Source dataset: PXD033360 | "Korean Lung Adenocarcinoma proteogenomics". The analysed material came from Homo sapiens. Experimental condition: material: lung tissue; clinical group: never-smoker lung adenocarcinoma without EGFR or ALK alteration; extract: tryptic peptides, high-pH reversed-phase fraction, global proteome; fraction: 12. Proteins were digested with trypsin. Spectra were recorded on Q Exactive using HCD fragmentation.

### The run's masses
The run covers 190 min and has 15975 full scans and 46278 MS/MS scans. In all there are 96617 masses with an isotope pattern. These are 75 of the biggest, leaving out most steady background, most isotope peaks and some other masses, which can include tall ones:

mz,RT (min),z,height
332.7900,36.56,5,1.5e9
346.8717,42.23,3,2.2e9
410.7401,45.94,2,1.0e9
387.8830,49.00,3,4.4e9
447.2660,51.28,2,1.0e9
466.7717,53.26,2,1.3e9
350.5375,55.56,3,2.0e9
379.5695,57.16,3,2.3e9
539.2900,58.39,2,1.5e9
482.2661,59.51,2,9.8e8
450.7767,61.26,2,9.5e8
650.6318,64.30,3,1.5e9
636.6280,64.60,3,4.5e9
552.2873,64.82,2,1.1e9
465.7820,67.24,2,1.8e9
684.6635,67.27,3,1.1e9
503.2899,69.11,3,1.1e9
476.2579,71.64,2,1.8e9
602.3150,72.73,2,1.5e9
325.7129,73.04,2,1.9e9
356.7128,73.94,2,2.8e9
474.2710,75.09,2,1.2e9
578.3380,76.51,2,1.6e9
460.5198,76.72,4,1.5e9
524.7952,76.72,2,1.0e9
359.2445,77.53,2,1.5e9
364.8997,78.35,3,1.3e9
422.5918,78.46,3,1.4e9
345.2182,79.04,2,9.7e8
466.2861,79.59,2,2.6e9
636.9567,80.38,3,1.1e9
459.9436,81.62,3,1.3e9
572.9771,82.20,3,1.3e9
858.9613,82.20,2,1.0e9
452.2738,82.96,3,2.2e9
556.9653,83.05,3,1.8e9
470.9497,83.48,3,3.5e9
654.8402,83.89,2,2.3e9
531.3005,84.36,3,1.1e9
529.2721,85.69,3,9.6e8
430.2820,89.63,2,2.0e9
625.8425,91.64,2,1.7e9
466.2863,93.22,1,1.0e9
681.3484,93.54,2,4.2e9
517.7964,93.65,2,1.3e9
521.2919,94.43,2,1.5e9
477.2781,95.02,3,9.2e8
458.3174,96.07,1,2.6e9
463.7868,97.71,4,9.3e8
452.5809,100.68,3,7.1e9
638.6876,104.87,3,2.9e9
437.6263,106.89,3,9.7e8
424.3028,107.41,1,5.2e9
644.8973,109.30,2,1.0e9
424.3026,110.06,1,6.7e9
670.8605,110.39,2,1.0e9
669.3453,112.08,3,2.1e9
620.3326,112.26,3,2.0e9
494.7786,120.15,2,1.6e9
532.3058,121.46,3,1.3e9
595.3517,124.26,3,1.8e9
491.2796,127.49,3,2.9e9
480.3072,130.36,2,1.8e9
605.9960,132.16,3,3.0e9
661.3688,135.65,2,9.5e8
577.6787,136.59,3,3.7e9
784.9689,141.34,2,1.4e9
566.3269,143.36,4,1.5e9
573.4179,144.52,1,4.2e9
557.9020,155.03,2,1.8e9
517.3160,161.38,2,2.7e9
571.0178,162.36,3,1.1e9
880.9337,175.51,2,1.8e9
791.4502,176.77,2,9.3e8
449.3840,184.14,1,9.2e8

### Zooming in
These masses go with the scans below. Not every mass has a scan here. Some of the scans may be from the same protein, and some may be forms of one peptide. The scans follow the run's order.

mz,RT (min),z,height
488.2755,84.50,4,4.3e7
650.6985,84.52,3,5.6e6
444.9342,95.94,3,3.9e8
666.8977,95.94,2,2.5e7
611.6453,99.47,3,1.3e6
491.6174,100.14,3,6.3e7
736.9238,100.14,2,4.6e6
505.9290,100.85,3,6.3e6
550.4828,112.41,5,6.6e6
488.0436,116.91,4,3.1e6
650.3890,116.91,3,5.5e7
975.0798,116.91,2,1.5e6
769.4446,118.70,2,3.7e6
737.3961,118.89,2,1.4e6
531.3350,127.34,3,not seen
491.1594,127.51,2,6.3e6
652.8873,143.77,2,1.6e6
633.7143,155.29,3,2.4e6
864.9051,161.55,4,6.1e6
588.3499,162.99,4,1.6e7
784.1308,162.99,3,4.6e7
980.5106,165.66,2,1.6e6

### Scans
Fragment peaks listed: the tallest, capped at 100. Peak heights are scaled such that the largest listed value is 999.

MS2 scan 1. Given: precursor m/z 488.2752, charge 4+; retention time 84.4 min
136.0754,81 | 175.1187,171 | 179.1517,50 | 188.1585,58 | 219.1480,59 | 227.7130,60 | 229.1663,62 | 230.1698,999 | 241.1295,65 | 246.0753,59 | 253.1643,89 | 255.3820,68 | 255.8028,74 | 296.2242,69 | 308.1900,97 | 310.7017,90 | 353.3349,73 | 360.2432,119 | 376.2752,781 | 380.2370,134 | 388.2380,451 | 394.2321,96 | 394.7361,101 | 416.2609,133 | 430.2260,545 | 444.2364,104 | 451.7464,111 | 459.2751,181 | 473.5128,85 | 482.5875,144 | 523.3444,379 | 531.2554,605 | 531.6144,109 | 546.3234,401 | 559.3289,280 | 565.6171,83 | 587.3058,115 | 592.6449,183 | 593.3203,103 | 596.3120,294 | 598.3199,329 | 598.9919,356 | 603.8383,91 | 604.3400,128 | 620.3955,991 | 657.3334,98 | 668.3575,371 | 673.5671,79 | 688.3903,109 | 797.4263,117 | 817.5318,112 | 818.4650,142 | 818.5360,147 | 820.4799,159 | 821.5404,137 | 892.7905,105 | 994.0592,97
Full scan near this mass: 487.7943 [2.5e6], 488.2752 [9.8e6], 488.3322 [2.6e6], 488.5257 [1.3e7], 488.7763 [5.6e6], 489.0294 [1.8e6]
Proposed sequence: [TMT6plex]-SAAREDDSIRPFK[TMT6plex] (0.99)
Peak annotations: 230.1698: tag ion; 620.3955: y3; 376.2752: y1; 531.2554: b8 2+; 430.2260: b6 2+; 388.2380: b2; 546.3234: y7 2+; 523.3444: y2; 668.3575: y9 2+; 459.2751: b3; 380.2370: y4-NH3 2+; 604.3400: y8 2+ 13C; 360.2432: a2; 444.2364: b10 3+; 657.3334: b10-NH3 2+; 308.1900: b4 2+; 603.8383: y8 2+; 310.7017: y3 2+

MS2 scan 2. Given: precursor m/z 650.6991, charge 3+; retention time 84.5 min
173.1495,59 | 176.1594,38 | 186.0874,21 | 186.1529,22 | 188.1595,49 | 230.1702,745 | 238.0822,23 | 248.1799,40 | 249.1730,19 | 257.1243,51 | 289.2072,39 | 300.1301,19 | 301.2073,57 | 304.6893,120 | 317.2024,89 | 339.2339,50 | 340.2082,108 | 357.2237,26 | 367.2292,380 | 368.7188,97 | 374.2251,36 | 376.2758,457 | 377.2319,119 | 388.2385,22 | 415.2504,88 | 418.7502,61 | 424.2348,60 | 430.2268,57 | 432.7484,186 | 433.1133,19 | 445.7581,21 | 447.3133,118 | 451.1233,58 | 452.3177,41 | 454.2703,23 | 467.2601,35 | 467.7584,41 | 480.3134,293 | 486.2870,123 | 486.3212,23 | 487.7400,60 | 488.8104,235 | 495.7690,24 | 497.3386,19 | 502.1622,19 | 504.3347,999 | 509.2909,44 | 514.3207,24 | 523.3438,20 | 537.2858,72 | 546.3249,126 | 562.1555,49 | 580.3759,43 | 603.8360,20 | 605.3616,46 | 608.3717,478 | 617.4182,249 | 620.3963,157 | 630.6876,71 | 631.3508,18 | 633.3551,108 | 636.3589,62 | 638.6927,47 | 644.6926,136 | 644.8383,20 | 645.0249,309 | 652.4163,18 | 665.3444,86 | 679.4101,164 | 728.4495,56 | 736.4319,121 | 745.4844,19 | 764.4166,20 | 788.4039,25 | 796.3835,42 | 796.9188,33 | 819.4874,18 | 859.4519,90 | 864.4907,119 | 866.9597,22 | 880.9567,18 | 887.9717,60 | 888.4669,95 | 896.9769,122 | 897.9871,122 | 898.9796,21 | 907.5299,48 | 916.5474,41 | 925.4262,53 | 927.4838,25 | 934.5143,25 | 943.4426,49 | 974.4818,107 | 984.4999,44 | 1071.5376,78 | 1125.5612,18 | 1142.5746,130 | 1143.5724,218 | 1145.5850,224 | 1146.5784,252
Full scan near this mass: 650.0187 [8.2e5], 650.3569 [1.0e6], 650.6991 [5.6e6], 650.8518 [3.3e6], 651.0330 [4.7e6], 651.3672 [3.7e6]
The same neutral mass as scan 1, in a different charge state and at about the same time. Recurring here: scan 1's b2, b6 2+, y1, y2, y3, y7 2+ and y8 2+.
Proposed sequence: [TMT6plex]-SAAREDDSIRPFK[TMT6plex] (0.99)
Peak annotations: 230.1702: tag ion; 376.2758: y1; 645.0249: prec-NH3 3+; 488.8104: y6 2+; 620.3963: y3; 644.6926: prec-H2O 3+; 546.3249: y7 2+; 974.4818: b7; 859.4519: b6; 317.2024: b1; 487.7400: b7 2+; 430.2268: b6 2+; 289.2072: a1; 388.2385: b2; 603.8360: y8 2+; 523.3438: y2

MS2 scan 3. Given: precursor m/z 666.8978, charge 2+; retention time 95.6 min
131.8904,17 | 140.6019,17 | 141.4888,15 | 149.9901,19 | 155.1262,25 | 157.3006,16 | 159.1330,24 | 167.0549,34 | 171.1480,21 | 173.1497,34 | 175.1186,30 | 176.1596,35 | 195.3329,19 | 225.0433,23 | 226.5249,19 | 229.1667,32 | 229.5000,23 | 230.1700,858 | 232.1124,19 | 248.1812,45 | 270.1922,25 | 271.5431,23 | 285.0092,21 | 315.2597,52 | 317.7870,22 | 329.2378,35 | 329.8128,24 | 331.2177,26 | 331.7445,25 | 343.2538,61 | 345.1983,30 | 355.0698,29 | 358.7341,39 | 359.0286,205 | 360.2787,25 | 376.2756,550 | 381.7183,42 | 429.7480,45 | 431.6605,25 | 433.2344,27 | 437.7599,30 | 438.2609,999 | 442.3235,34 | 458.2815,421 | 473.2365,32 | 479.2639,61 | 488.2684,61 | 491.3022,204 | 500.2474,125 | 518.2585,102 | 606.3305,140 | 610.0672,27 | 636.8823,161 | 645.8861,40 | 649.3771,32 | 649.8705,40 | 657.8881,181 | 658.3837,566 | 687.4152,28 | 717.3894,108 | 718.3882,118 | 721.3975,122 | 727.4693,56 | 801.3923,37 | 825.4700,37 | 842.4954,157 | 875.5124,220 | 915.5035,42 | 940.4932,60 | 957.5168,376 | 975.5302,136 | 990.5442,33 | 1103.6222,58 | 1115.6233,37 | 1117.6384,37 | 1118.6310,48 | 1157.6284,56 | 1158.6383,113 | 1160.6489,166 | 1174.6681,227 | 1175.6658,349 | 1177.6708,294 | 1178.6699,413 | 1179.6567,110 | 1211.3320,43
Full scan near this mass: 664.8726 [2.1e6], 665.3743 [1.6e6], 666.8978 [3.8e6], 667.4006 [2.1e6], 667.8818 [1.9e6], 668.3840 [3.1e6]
Proposed sequence: [TMT6plex]-LDLRDDK[TMT6plex] (0.95)
Peak annotations: 438.2609: y5 2+; 230.1700: tag ion; 658.3837: prec-NH3 2+; 376.2756: y1; 458.2815: b2; 957.5168: b6; 875.5124: y5; 491.3022: y2; 657.8881: prec-H2O 2+; 842.4954: b5; 606.3305: y3; 500.2474: internal-DLRD; 343.2538: b1; 479.2639: b6 2+; 940.4932: b6-NH3; 727.4693: b4; 315.2597: a1; 429.7480: y5-NH3 2+; 381.7183: y4 2+; 825.4700: b5-NH3; 990.5442: y6; 270.1922: internal-LR

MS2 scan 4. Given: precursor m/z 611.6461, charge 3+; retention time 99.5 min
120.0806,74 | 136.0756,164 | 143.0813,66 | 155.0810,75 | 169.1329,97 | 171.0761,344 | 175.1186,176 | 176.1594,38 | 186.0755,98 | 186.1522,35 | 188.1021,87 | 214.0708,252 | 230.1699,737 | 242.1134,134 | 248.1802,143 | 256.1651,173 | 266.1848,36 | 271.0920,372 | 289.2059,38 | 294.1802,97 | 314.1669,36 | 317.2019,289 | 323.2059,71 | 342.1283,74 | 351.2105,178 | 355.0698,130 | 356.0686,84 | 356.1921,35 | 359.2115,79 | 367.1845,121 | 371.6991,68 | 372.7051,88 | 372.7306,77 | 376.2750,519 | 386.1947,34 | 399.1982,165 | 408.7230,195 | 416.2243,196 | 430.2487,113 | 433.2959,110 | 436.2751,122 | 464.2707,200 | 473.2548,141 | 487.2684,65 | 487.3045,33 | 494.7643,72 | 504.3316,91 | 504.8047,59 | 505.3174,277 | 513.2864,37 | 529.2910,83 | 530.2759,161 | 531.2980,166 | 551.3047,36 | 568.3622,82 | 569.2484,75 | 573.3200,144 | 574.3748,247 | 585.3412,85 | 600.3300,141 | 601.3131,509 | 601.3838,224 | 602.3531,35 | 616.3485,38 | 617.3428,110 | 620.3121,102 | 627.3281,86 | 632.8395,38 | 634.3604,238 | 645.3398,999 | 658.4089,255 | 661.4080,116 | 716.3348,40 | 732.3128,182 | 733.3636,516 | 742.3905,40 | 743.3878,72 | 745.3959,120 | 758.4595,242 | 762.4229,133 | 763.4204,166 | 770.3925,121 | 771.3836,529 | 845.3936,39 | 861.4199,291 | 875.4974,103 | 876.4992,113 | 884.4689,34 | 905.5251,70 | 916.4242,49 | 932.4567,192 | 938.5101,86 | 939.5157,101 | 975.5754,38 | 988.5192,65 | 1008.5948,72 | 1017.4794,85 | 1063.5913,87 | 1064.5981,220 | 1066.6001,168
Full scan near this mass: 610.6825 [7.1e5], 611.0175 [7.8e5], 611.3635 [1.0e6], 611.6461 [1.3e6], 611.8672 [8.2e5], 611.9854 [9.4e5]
Proposed sequence: [TMT6plex]-VRSEDTALYYC[Carbamidomethyl]AR (0.90)
Peak annotations: 230.1699: tag ion; 408.7230: b5 2+; 732.3128: y5; 351.2105: b4 2+; 175.1186: y1; 136.0756: Imm-Y; 1017.4794: y8; 569.2484: y4; 494.7643: b7 2+; 988.5192: b7; 916.4242: y7; 845.3936: y6; 632.8395: b9 2+; 551.3047: b8 2+

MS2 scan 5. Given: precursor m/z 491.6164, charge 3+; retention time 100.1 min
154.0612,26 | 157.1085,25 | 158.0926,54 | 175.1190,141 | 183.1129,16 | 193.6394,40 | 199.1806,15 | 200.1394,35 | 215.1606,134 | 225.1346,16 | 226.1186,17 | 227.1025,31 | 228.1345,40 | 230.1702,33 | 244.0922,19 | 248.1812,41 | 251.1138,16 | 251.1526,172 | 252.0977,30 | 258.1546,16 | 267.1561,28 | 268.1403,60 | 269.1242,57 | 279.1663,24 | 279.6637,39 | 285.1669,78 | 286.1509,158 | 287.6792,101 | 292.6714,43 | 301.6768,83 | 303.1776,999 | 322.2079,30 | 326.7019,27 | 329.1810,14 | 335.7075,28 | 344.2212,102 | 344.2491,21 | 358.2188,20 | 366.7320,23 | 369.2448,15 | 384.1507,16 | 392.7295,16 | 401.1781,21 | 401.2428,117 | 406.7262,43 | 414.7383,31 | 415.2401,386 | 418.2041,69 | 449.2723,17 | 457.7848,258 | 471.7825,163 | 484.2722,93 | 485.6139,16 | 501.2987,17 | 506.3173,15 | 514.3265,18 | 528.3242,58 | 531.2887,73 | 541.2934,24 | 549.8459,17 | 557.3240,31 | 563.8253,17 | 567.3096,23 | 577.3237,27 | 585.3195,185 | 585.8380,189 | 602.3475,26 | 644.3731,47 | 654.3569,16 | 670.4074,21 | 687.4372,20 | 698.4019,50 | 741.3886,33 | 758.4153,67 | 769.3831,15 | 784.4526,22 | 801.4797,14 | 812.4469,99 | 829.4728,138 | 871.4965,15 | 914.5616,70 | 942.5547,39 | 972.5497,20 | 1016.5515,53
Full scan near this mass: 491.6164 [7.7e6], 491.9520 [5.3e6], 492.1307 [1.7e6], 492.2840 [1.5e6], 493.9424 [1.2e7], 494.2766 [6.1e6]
Proposed sequence: [TMT6plex]-RDTINLLDQR (0.99)
Peak annotations: 303.1776: y2; 415.2401: b5 2+; 585.8380: b8 2+; 585.3195: b3-NH3; 251.1526: b2 2+; 471.7825: b6 2+; 286.1509: y2-NH3; 175.1190: y1; 829.4728: b5; 812.4469: b5-NH3; 484.2722: b2-NH3; 301.6768: b3 2+; 285.1669: y2-H2O; 531.2887: y4; 914.5616: a6; 418.2041: y3; 758.4153: y6; 528.3242: b7 2+; 158.0926: y1-NH3; 698.4019: b4-NH3; 644.3731: y5; 292.6714: b3-H2O 2+; 406.7262: b5-NH3 2+; 228.1345: internal-IN; 193.6394: b1 2+; 942.5547: b6; 200.1394: internal-IN-CO; 230.1702: tag ion; 741.3886: y6-NH3; 577.3237: b8-NH3 2+; 602.3475: b3; 157.1085: y1-H2O; 401.1781: y3-NH3; 972.5497: y8; 358.2188: b4 2+; 244.0922: internal-DQ; 501.2987: b2; 485.6139: prec-H2O 3+; 871.4965: y7; 801.4797: a5; 329.1810: internal-TIN

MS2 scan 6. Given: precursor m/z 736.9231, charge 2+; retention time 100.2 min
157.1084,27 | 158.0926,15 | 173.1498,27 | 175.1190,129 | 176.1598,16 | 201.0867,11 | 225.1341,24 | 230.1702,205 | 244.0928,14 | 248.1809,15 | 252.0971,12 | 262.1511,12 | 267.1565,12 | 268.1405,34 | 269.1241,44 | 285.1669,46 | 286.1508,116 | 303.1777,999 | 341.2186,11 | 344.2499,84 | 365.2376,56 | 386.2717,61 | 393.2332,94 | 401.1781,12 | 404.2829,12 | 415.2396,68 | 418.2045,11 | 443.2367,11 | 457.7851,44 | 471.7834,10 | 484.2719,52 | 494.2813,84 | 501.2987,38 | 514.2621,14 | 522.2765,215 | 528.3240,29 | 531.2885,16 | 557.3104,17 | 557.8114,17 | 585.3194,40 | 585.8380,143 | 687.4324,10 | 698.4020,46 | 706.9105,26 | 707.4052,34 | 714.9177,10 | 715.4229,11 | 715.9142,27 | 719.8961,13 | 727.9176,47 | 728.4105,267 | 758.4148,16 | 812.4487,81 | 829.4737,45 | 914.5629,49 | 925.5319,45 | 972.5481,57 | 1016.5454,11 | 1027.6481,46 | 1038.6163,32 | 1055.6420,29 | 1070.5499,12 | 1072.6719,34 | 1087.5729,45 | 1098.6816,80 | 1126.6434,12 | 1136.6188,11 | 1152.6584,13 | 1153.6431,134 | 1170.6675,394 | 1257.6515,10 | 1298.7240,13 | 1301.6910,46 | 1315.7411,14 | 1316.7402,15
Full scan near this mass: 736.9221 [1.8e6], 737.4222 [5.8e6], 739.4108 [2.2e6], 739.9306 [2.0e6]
The same neutral mass as scan 5, in a different charge state and at about the same time. The peaks in common include scan 5's b7 2+, b8 2+, y1, y2, y3, y4, y6 and y8.
Proposed sequence: [TMT6plex]-RDTINLLDQR (0.99)
Peak annotations: 303.1777: y2; 1170.6675: b8; 728.4105: prec-NH3 2+; 230.1702: tag ion; 585.8380: b8 2+; 1153.6431: b8-NH3; 175.1190: y1; 286.1508: y2-NH3; 812.4487: b5-NH3; 415.2396: b5 2+; 386.2717: b1; 972.5481: y8; 484.2719: b2-NH3; 727.9176: prec-H2O 2+; 698.4020: b4-NH3; 285.1669: y2-H2O; 1027.6481: a7; 925.5319: b6-NH3; 829.4737: b5; 1087.5729: y9; 585.3194: b3-NH3; 501.2987: b2; 1038.6163: b7-NH3; 1055.6420: b7; 528.3240: b7 2+; 157.1084: y1-H2O; 531.2885: y4; 758.4148: y6; 158.0926: y1-NH3; 514.2621: y4-NH3; 244.0928: internal-DQ; 1298.7240: b9; 1152.6584: b8-H2O; 401.1781: y3-NH3; 1070.5499: y9-NH3; 341.2186: internal-INL; 418.2045: y3; 471.7834: b6 2+

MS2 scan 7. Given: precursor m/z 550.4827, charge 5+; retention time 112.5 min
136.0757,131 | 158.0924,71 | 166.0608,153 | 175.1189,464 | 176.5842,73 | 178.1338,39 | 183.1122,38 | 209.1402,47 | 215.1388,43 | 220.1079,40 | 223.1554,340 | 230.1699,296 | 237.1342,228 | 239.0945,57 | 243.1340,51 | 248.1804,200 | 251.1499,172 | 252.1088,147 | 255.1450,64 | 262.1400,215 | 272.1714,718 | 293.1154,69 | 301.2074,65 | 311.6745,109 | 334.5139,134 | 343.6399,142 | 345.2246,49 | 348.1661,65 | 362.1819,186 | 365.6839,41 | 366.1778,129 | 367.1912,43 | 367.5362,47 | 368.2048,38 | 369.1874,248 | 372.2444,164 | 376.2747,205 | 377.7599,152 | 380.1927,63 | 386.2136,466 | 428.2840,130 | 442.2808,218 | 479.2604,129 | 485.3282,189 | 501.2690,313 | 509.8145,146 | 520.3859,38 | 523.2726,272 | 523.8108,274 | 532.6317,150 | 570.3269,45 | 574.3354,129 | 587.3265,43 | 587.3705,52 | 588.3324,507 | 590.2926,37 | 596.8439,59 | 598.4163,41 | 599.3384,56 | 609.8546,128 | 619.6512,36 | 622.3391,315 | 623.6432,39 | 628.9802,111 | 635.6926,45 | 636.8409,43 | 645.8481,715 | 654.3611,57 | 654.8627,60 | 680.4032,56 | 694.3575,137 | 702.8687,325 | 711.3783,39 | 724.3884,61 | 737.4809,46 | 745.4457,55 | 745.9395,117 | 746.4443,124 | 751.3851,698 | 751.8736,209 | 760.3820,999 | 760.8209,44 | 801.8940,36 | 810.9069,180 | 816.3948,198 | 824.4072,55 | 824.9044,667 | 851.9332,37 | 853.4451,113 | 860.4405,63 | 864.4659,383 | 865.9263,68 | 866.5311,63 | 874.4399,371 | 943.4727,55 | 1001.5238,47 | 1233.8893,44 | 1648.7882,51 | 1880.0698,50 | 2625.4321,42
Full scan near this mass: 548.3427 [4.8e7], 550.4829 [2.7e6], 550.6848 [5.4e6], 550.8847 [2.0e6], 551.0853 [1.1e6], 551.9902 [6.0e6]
Proposed sequence: [TMT6plex]-AALIREYEDNDEVHIEVHNPR (0.99)
Peak annotations: 760.3820: b11 2+; 272.1714: y2; 645.8481: b9 2+; 751.3851: y6; 824.9044: b12 2+; 588.3324: b8 2+; 386.2136: y3; 175.1189: y1; 864.4659: y7; 874.4399: b13 2+; 223.1554: internal-HI-CO; 702.8687: b10 2+; 622.3391: y5; 501.2690: y8 2+; 230.1699: tag ion; 523.8108: b7 2+; 523.2726: y4; 369.1874: y3-NH3; 237.1342: internal-VH; 442.2808: b6 2+; 262.1400: y4 2+; 751.8736: b11-NH3 2+; 816.3948: b12-NH3 2+; 485.3282: b3; 362.1819: internal-HIE-H2O; 251.1499: internal-HI; 372.2444: b2; 377.7599: b5 2+; 252.1088: internal-HN; 694.3575: b10-NH3 2+; 334.5139: y8 3+; 136.0757: Imm-Y; 479.2604: internal-EVHI; 366.1778: internal-EVH; 628.9802: b14 3+; 311.6745: y5 2+; 158.0924: y1-NH3; 293.1154: internal-EY; 865.9263: b13-NH3 2+; 301.2074: b1; 348.1661: internal-EVH-H2O; 255.1450: y2-NH3; 380.1927: internal-HIE; 866.5311: b6-NH3; 243.1340: internal-IE; 1648.7882: b12; 209.1402: internal-VH-CO; 367.5362: y9 3+; 1001.5238: y8; 737.4809: b5-NH3; 367.1912: y6-H2O 2+; 215.1388: internal-IE-CO; 636.8409: b9-H2O 2+; 598.4163: b4; 368.2048: y3-H2O

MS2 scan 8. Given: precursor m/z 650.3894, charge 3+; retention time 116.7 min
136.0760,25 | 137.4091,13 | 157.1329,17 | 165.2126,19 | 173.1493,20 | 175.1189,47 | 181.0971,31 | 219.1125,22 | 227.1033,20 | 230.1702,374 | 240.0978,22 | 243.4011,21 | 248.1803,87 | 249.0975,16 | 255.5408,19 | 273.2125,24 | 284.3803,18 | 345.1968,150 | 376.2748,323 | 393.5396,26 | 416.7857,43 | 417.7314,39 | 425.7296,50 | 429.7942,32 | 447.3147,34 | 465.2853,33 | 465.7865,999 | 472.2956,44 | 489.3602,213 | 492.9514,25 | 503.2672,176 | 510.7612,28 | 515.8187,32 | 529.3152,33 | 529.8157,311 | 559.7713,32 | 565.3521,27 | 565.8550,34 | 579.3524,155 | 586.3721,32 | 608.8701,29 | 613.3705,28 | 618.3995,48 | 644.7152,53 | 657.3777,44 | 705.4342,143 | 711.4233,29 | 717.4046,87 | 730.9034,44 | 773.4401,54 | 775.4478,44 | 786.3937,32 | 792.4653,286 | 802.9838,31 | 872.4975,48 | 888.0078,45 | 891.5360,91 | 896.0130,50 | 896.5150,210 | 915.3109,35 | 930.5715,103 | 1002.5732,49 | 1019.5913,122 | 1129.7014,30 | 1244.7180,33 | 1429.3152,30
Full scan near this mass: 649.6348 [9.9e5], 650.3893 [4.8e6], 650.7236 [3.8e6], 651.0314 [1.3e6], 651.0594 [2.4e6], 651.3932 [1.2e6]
Proposed sequence: [TMT6plex]-DK[TMT6plex]LDQVSSEIK[TMT6plex] (0.99)
Peak annotations: 465.7865: b4 2+; 230.1702: tag ion; 376.2748: y1; 529.8157: b5 2+; 792.4653: y5; 489.3602: y2; 579.3524: b6 2+; 345.1968: b1; 705.4342: y4; 1019.5913: y7; 930.5715: b4; 891.5360: y6; 644.7152: prec-NH3 3+; 1002.5732: y7-NH3; 618.3995: y3; 730.9034: b9 2+; 657.3777: b8-H2O 2+; 1244.7180: b7; 586.3721: internal-K[TMT6plex]LD; 802.9838: y10 2+

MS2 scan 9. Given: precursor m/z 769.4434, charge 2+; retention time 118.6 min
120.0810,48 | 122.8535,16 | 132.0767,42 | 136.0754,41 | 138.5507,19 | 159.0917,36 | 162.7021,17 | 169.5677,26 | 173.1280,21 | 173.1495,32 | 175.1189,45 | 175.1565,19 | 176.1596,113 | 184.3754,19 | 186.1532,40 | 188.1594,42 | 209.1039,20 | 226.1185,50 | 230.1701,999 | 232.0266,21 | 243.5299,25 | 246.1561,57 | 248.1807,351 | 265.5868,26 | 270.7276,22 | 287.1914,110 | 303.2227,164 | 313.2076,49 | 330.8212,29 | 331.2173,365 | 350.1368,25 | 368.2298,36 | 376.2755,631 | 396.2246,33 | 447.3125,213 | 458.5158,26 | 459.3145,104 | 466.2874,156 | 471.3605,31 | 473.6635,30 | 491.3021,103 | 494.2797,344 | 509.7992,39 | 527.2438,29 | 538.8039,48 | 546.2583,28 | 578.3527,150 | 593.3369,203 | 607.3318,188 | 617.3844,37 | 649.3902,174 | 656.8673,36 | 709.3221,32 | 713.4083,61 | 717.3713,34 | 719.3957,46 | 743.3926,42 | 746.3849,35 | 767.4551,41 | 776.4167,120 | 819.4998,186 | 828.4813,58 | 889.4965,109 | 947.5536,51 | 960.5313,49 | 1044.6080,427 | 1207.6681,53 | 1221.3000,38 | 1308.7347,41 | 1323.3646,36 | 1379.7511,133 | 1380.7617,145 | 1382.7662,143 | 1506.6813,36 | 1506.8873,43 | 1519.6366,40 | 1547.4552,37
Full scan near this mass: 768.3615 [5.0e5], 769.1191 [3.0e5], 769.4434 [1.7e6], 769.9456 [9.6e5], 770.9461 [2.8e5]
Proposed sequence: [TMT6plex]-TYPQGLAMAK[TMT6plex] (0.99)
Peak annotations: 230.1701: tag ion; 376.2755: y1; 1044.6080: y8; 331.2173: b1; 494.2797: b2; 447.3125: y2; 819.4998: y6; 649.3902: y4; 303.2227: a1; 466.2874: a2; 578.3527: y3; 776.4167: b5; 889.4965: b6; 1207.6681: y9; 947.5536: y7; 226.1185: internal-PQ; 960.5313: b7; 719.3957: b4; 136.0754: Imm-Y; 396.2246: internal-PQGL

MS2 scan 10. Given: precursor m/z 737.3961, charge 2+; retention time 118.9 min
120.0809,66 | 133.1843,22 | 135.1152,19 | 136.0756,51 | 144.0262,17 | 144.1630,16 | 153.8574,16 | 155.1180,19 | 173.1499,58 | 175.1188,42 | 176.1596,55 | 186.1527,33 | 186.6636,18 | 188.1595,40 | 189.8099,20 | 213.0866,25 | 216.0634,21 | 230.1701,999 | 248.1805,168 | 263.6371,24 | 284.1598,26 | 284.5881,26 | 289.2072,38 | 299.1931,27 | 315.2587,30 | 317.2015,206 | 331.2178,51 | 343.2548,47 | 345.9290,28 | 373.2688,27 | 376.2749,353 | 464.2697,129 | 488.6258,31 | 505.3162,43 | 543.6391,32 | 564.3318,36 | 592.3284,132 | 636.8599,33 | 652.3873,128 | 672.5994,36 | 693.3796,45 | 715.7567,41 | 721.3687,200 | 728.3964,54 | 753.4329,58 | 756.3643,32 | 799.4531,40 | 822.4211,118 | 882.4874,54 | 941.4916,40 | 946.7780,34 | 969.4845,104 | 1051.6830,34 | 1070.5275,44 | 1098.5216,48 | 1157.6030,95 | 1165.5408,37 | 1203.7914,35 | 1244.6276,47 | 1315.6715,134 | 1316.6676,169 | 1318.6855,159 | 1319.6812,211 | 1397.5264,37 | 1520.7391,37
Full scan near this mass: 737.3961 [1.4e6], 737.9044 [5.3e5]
Proposed sequence: [TMT6plex]-SFQETFEK[TMT6plex] (0.90)
Peak annotations: 230.1701: tag ion; 376.2749: y1; 317.2015: b1; 721.3687: b4; 592.3284: b3; 464.2697: b2; 652.3873: y3; 822.4211: b5; 969.4845: b6; 1157.6030: y7; 120.0809: Imm-F; 753.4329: y4; 728.3964: prec-H2O 2+; 1098.5216: b7; 693.3796: a4; 1070.5275: a7; 505.3162: y2; 941.4916: a6; 289.2072: a1; 564.3318: a3

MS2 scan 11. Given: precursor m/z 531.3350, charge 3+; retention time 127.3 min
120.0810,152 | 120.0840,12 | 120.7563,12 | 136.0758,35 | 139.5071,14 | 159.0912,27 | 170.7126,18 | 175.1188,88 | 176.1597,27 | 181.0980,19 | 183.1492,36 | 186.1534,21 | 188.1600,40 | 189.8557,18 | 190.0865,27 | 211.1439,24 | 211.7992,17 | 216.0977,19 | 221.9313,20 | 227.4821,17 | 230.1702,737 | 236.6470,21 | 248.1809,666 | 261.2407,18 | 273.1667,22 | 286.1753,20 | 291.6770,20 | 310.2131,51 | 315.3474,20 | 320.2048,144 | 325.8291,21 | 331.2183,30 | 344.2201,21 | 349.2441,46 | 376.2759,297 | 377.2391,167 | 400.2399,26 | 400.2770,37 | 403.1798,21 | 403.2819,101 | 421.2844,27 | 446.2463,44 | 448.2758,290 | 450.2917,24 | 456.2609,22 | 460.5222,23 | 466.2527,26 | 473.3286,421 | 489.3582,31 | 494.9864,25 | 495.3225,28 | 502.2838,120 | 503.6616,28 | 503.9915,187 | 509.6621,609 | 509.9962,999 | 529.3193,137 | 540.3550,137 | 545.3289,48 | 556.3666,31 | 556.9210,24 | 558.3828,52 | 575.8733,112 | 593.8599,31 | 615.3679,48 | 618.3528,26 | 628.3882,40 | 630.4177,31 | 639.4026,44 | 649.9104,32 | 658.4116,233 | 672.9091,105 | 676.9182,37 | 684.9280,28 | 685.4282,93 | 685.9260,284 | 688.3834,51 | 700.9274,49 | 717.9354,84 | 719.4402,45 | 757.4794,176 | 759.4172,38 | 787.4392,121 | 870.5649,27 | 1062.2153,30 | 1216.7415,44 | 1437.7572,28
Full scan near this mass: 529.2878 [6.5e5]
Proposed sequence: [TMT6plex]-FAPIVLTM[Oxidation]PK[TMT6plex] isolated at M+1 (0.90)
Peak annotations: 509.9962: prec-CH4SO 3+ 13C; 230.1702: tag ion; 509.6621: prec-CH4SO 3+; 473.3286: y2; 376.2759: y1; 448.2758: b2; 658.4116: b4; 757.4794: b5; 377.2391: b1; 120.0810: Imm-F; 310.2131: internal-PIV; 545.3289: b3; 349.2441: a1; 630.4177: a4; 556.3666: y3-CH4SO; 870.5649: b6

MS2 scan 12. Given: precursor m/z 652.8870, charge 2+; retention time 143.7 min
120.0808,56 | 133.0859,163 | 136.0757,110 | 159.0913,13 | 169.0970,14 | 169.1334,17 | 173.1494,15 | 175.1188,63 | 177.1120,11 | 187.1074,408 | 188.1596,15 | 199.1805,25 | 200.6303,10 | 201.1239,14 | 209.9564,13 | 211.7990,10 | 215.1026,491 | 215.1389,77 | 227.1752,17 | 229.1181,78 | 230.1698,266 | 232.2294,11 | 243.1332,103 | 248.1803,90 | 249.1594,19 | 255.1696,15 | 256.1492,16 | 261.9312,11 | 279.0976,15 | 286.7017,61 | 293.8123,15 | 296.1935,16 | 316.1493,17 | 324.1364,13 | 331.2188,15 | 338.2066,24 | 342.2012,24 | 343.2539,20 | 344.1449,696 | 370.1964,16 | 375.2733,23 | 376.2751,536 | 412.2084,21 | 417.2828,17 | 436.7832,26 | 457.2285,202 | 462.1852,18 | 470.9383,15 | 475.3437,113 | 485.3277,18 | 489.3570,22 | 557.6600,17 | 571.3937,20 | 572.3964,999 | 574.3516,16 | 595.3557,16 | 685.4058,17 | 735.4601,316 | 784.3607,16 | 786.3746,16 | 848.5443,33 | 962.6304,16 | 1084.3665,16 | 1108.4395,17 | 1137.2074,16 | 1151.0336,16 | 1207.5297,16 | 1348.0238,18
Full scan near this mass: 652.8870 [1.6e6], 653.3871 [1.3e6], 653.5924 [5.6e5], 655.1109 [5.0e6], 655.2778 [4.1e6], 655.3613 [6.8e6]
Proposed sequence: DVELLYPVK[TMT6plex] (0.99)
Peak annotations: 572.3964: y3; 344.1449: b3; 376.2751: y1; 215.1026: b2; 187.1074: a2; 735.4601: y4; 230.1698: tag ion; 457.2285: b4; 475.3437: y2; 136.0757: Imm-Y; 243.1332: internal-EL; 229.1181: internal-VE; 215.1389: internal-EL-CO; 848.5443: y5; 199.1805: internal-LL-CO; 342.2012: internal-VEL; 227.1752: internal-LL; 316.1493: a3; 201.1239: internal-VE-CO

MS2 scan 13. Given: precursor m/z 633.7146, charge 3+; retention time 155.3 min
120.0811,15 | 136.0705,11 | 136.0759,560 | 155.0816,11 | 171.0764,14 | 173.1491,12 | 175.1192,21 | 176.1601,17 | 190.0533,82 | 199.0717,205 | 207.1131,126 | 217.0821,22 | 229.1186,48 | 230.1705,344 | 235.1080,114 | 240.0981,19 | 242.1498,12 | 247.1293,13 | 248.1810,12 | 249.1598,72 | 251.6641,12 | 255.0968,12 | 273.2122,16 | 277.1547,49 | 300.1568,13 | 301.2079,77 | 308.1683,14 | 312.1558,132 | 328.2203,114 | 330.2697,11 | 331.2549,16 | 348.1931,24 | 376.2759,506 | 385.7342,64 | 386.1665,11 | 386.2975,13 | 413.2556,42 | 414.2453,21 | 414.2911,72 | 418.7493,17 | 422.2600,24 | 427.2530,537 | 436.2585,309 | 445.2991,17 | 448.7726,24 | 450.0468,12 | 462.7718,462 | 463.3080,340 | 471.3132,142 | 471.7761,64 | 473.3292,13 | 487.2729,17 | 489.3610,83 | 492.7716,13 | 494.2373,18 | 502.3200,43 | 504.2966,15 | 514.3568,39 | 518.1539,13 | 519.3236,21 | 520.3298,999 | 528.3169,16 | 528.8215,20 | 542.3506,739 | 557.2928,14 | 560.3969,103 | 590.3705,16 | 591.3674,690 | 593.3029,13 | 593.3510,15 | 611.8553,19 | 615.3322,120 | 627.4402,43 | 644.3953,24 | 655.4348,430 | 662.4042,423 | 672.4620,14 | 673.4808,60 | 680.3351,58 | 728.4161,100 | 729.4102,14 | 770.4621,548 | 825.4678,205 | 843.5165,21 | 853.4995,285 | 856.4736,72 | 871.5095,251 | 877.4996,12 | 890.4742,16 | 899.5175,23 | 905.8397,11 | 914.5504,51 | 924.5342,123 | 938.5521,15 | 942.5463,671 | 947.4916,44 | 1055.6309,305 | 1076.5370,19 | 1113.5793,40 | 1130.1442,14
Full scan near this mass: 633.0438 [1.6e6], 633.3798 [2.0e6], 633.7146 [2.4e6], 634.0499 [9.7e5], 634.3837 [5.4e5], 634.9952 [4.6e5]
Proposed sequence: [TMT6plex]-EQQLQQELLALK[TMT6plex] (0.90)
Peak annotations: 376.2759: y1; 230.1705: tag ion; 615.3322: b3; 560.3969: y3; 728.4161: b4; 489.3610: y2; 856.4736: b5; 673.4808: y4; 1113.5793: b7; 487.2729: b2

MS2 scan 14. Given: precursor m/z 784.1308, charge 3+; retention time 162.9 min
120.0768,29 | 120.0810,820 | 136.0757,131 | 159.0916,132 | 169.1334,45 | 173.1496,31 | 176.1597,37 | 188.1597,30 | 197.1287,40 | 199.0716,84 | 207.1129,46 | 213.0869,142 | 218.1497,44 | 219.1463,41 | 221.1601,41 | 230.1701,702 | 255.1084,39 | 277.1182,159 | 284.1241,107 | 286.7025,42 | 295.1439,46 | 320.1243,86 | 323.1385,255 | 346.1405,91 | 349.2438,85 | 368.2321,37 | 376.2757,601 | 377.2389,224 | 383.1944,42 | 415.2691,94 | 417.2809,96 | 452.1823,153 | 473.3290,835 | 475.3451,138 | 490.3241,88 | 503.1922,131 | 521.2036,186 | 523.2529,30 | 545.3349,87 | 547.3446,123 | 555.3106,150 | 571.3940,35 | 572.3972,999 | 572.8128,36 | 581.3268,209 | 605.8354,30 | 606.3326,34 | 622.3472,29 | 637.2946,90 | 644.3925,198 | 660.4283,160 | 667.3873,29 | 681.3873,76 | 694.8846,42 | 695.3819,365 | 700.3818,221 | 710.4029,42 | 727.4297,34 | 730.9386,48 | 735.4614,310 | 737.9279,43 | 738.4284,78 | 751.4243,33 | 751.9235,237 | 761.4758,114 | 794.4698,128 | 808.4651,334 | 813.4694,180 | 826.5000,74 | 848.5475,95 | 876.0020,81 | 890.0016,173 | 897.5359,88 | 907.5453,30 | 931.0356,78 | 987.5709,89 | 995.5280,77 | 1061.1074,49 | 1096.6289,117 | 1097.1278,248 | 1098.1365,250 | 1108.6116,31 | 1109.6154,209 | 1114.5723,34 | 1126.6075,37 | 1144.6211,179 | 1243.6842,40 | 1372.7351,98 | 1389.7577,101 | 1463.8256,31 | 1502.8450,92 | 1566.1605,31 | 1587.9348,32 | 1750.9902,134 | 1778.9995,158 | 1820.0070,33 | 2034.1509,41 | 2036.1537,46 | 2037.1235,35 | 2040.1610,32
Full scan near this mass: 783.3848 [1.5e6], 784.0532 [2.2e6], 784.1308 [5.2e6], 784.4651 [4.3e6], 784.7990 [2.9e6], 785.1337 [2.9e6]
Relative to scan 12, this peptide measures about 1045.61 Da heavier. Shared peaks include scan 12's y1, y2, y3, y4 and y5. Shifted by that mass: that scan's b3 to 1389.7577 (b10 here), b4 to 1502.8450 (b11 here).
Proposed sequence: [TMT6plex]-FLGLTERDVELLYPVK[TMT6plex] (0.99)
Peak annotations: 572.3972: y3; 120.0810: Imm-F; 230.1701: tag ion; 376.2757: y1; 695.3819: b10 2+; 808.4651: b12 2+; 735.4614: y4; 751.9235: b11 2+; 377.2389: b1; 581.3268: b8 2+; 1144.6211: b8-NH3; 890.0016: b13 2+; 660.4283: b4; 1778.9995: b13; 475.3451: y2; 1750.9902: a13; 136.0757: Imm-Y; 547.3446: b3; 761.4758: b5; 1389.7577: b10; 1372.7351: b10-NH3; 848.5475: y5; 1502.8450: b11; 987.5709: y15 2+; 490.3241: b2; 349.2438: a1; 931.0356: y14 2+; 730.9386: y10 2+; 169.1334: internal-PV-CO; 286.7025: y3 2+; 1243.6842: b9-NH3; 197.1287: internal-PV; 368.2321: y4 2+; 572.8128: b8-NH3 2+; 622.3472: b9-NH3 2+

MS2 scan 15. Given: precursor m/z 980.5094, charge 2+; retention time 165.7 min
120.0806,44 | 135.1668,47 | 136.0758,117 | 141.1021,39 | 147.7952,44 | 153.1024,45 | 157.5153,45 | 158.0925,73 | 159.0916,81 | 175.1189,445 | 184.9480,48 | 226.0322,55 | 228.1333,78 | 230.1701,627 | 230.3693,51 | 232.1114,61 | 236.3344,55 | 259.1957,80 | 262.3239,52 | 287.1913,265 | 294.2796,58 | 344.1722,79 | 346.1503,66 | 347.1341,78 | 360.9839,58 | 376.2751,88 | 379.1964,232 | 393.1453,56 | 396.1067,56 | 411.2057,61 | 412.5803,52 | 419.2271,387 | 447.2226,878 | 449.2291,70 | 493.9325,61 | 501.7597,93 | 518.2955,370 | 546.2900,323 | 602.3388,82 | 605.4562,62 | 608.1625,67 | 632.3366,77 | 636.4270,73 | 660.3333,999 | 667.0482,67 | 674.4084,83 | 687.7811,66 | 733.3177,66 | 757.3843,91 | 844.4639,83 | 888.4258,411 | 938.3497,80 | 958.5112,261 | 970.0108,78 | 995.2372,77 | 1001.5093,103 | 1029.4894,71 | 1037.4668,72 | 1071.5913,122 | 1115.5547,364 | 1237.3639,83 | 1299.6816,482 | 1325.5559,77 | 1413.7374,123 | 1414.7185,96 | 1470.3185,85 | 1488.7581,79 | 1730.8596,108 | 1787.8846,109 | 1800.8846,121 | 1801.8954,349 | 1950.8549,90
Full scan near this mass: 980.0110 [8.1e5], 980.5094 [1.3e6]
Proposed sequence: [TMT6plex]-GC[Carbamidomethyl]VNPMINIEQLWR isolated at M+1 (0.99)
Peak annotations: 660.3333: b4; 447.2226: b2; 230.1701: tag ion; 1299.6816: y10; 175.1189: y1; 888.4258: b6; 419.2271: a2; 518.2955: a3; 1115.5547: b8; 546.2900: b3; 287.1913: b1; 958.5112: y7; 1413.7374: y11; 1071.5913: y8; 1001.5093: b7; 757.3843: b5; 844.4639: y6; 602.3388: y4; 159.0916: Imm-W; 259.1957: a1; 344.1722: y2-NH3; 228.1333: internal-IN; 632.3366: a4; 158.0925: y1-NH3

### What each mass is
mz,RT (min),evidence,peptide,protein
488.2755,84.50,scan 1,[TMT6plex]-SAAREDDSIRPFK[TMT6plex],EPHX1
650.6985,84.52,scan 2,[TMT6plex]-SAAREDDSIRPFK[TMT6plex],EPHX1
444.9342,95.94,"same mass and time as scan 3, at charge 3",[TMT6plex]-LDLRDDK[TMT6plex],RAC1 (or a close relative)
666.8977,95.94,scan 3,[TMT6plex]-LDLRDDK[TMT6plex],RAC1 (or a close relative)
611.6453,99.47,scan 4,[TMT6plex]-VRSEDTALYYC[Carbamidomethyl]AR,-
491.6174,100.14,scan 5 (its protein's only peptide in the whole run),[TMT6plex]-RDTINLLDQR,GOLM1 (rests on one peptide)
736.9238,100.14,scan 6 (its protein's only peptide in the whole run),[TMT6plex]-RDTINLLDQR,GOLM1 (rests on one peptide)
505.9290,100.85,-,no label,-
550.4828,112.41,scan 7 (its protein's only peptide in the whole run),[TMT6plex]-AALIREYEDNDEVHIEVHNPR,CPSF3 (rests on one peptide)
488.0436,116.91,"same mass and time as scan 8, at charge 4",[TMT6plex]-DK[TMT6plex]LDQVSSEIK[TMT6plex],HSD17B12
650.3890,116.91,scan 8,[TMT6plex]-DK[TMT6plex]LDQVSSEIK[TMT6plex],HSD17B12
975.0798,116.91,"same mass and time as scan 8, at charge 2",[TMT6plex]-DK[TMT6plex]LDQVSSEIK[TMT6plex],HSD17B12
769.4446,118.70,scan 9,[TMT6plex]-TYPQGLAMAK[TMT6plex],RAC1
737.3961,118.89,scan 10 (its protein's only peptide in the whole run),[TMT6plex]-SFQETFEK[TMT6plex],ARHGEF37 (rests on one peptide)
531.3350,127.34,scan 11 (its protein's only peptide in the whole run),[TMT6plex]-FAPIVLTM[Oxidation]PK[TMT6plex] isolated at M+1,CILP (rests on one peptide)
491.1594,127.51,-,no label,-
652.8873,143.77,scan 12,DVELLYPVK[TMT6plex],EPHX1
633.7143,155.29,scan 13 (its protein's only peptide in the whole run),[TMT6plex]-EQQLQQELLALK[TMT6plex],HDAC4 (or a close relative) (rests on one peptide)
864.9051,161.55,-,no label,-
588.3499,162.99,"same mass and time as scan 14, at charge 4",[TMT6plex]-FLGLTERDVELLYPVK[TMT6plex],EPHX1
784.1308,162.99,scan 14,[TMT6plex]-FLGLTERDVELLYPVK[TMT6plex],EPHX1
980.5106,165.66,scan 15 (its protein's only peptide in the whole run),[TMT6plex]-GC[Carbamidomethyl]VNPMINIEQLWR isolated at M+1,CSTF3 (rests on one peptide)

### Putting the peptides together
- Scans 1, 2, 12 and 14: 3 peptides of Epoxide hydrolase 1 (EPHX1, P07099). These scans cover residues 40-52 and 271-286 of its 455 residues.
- Scans 3 and 9: 2 peptides of Ras-related C3 botulinum toxin substrate 1 (RAC1, P63000). These scans cover residues 117-123 and 138-147 of its 192 residues. 1 of the peptides could also come from a close relative.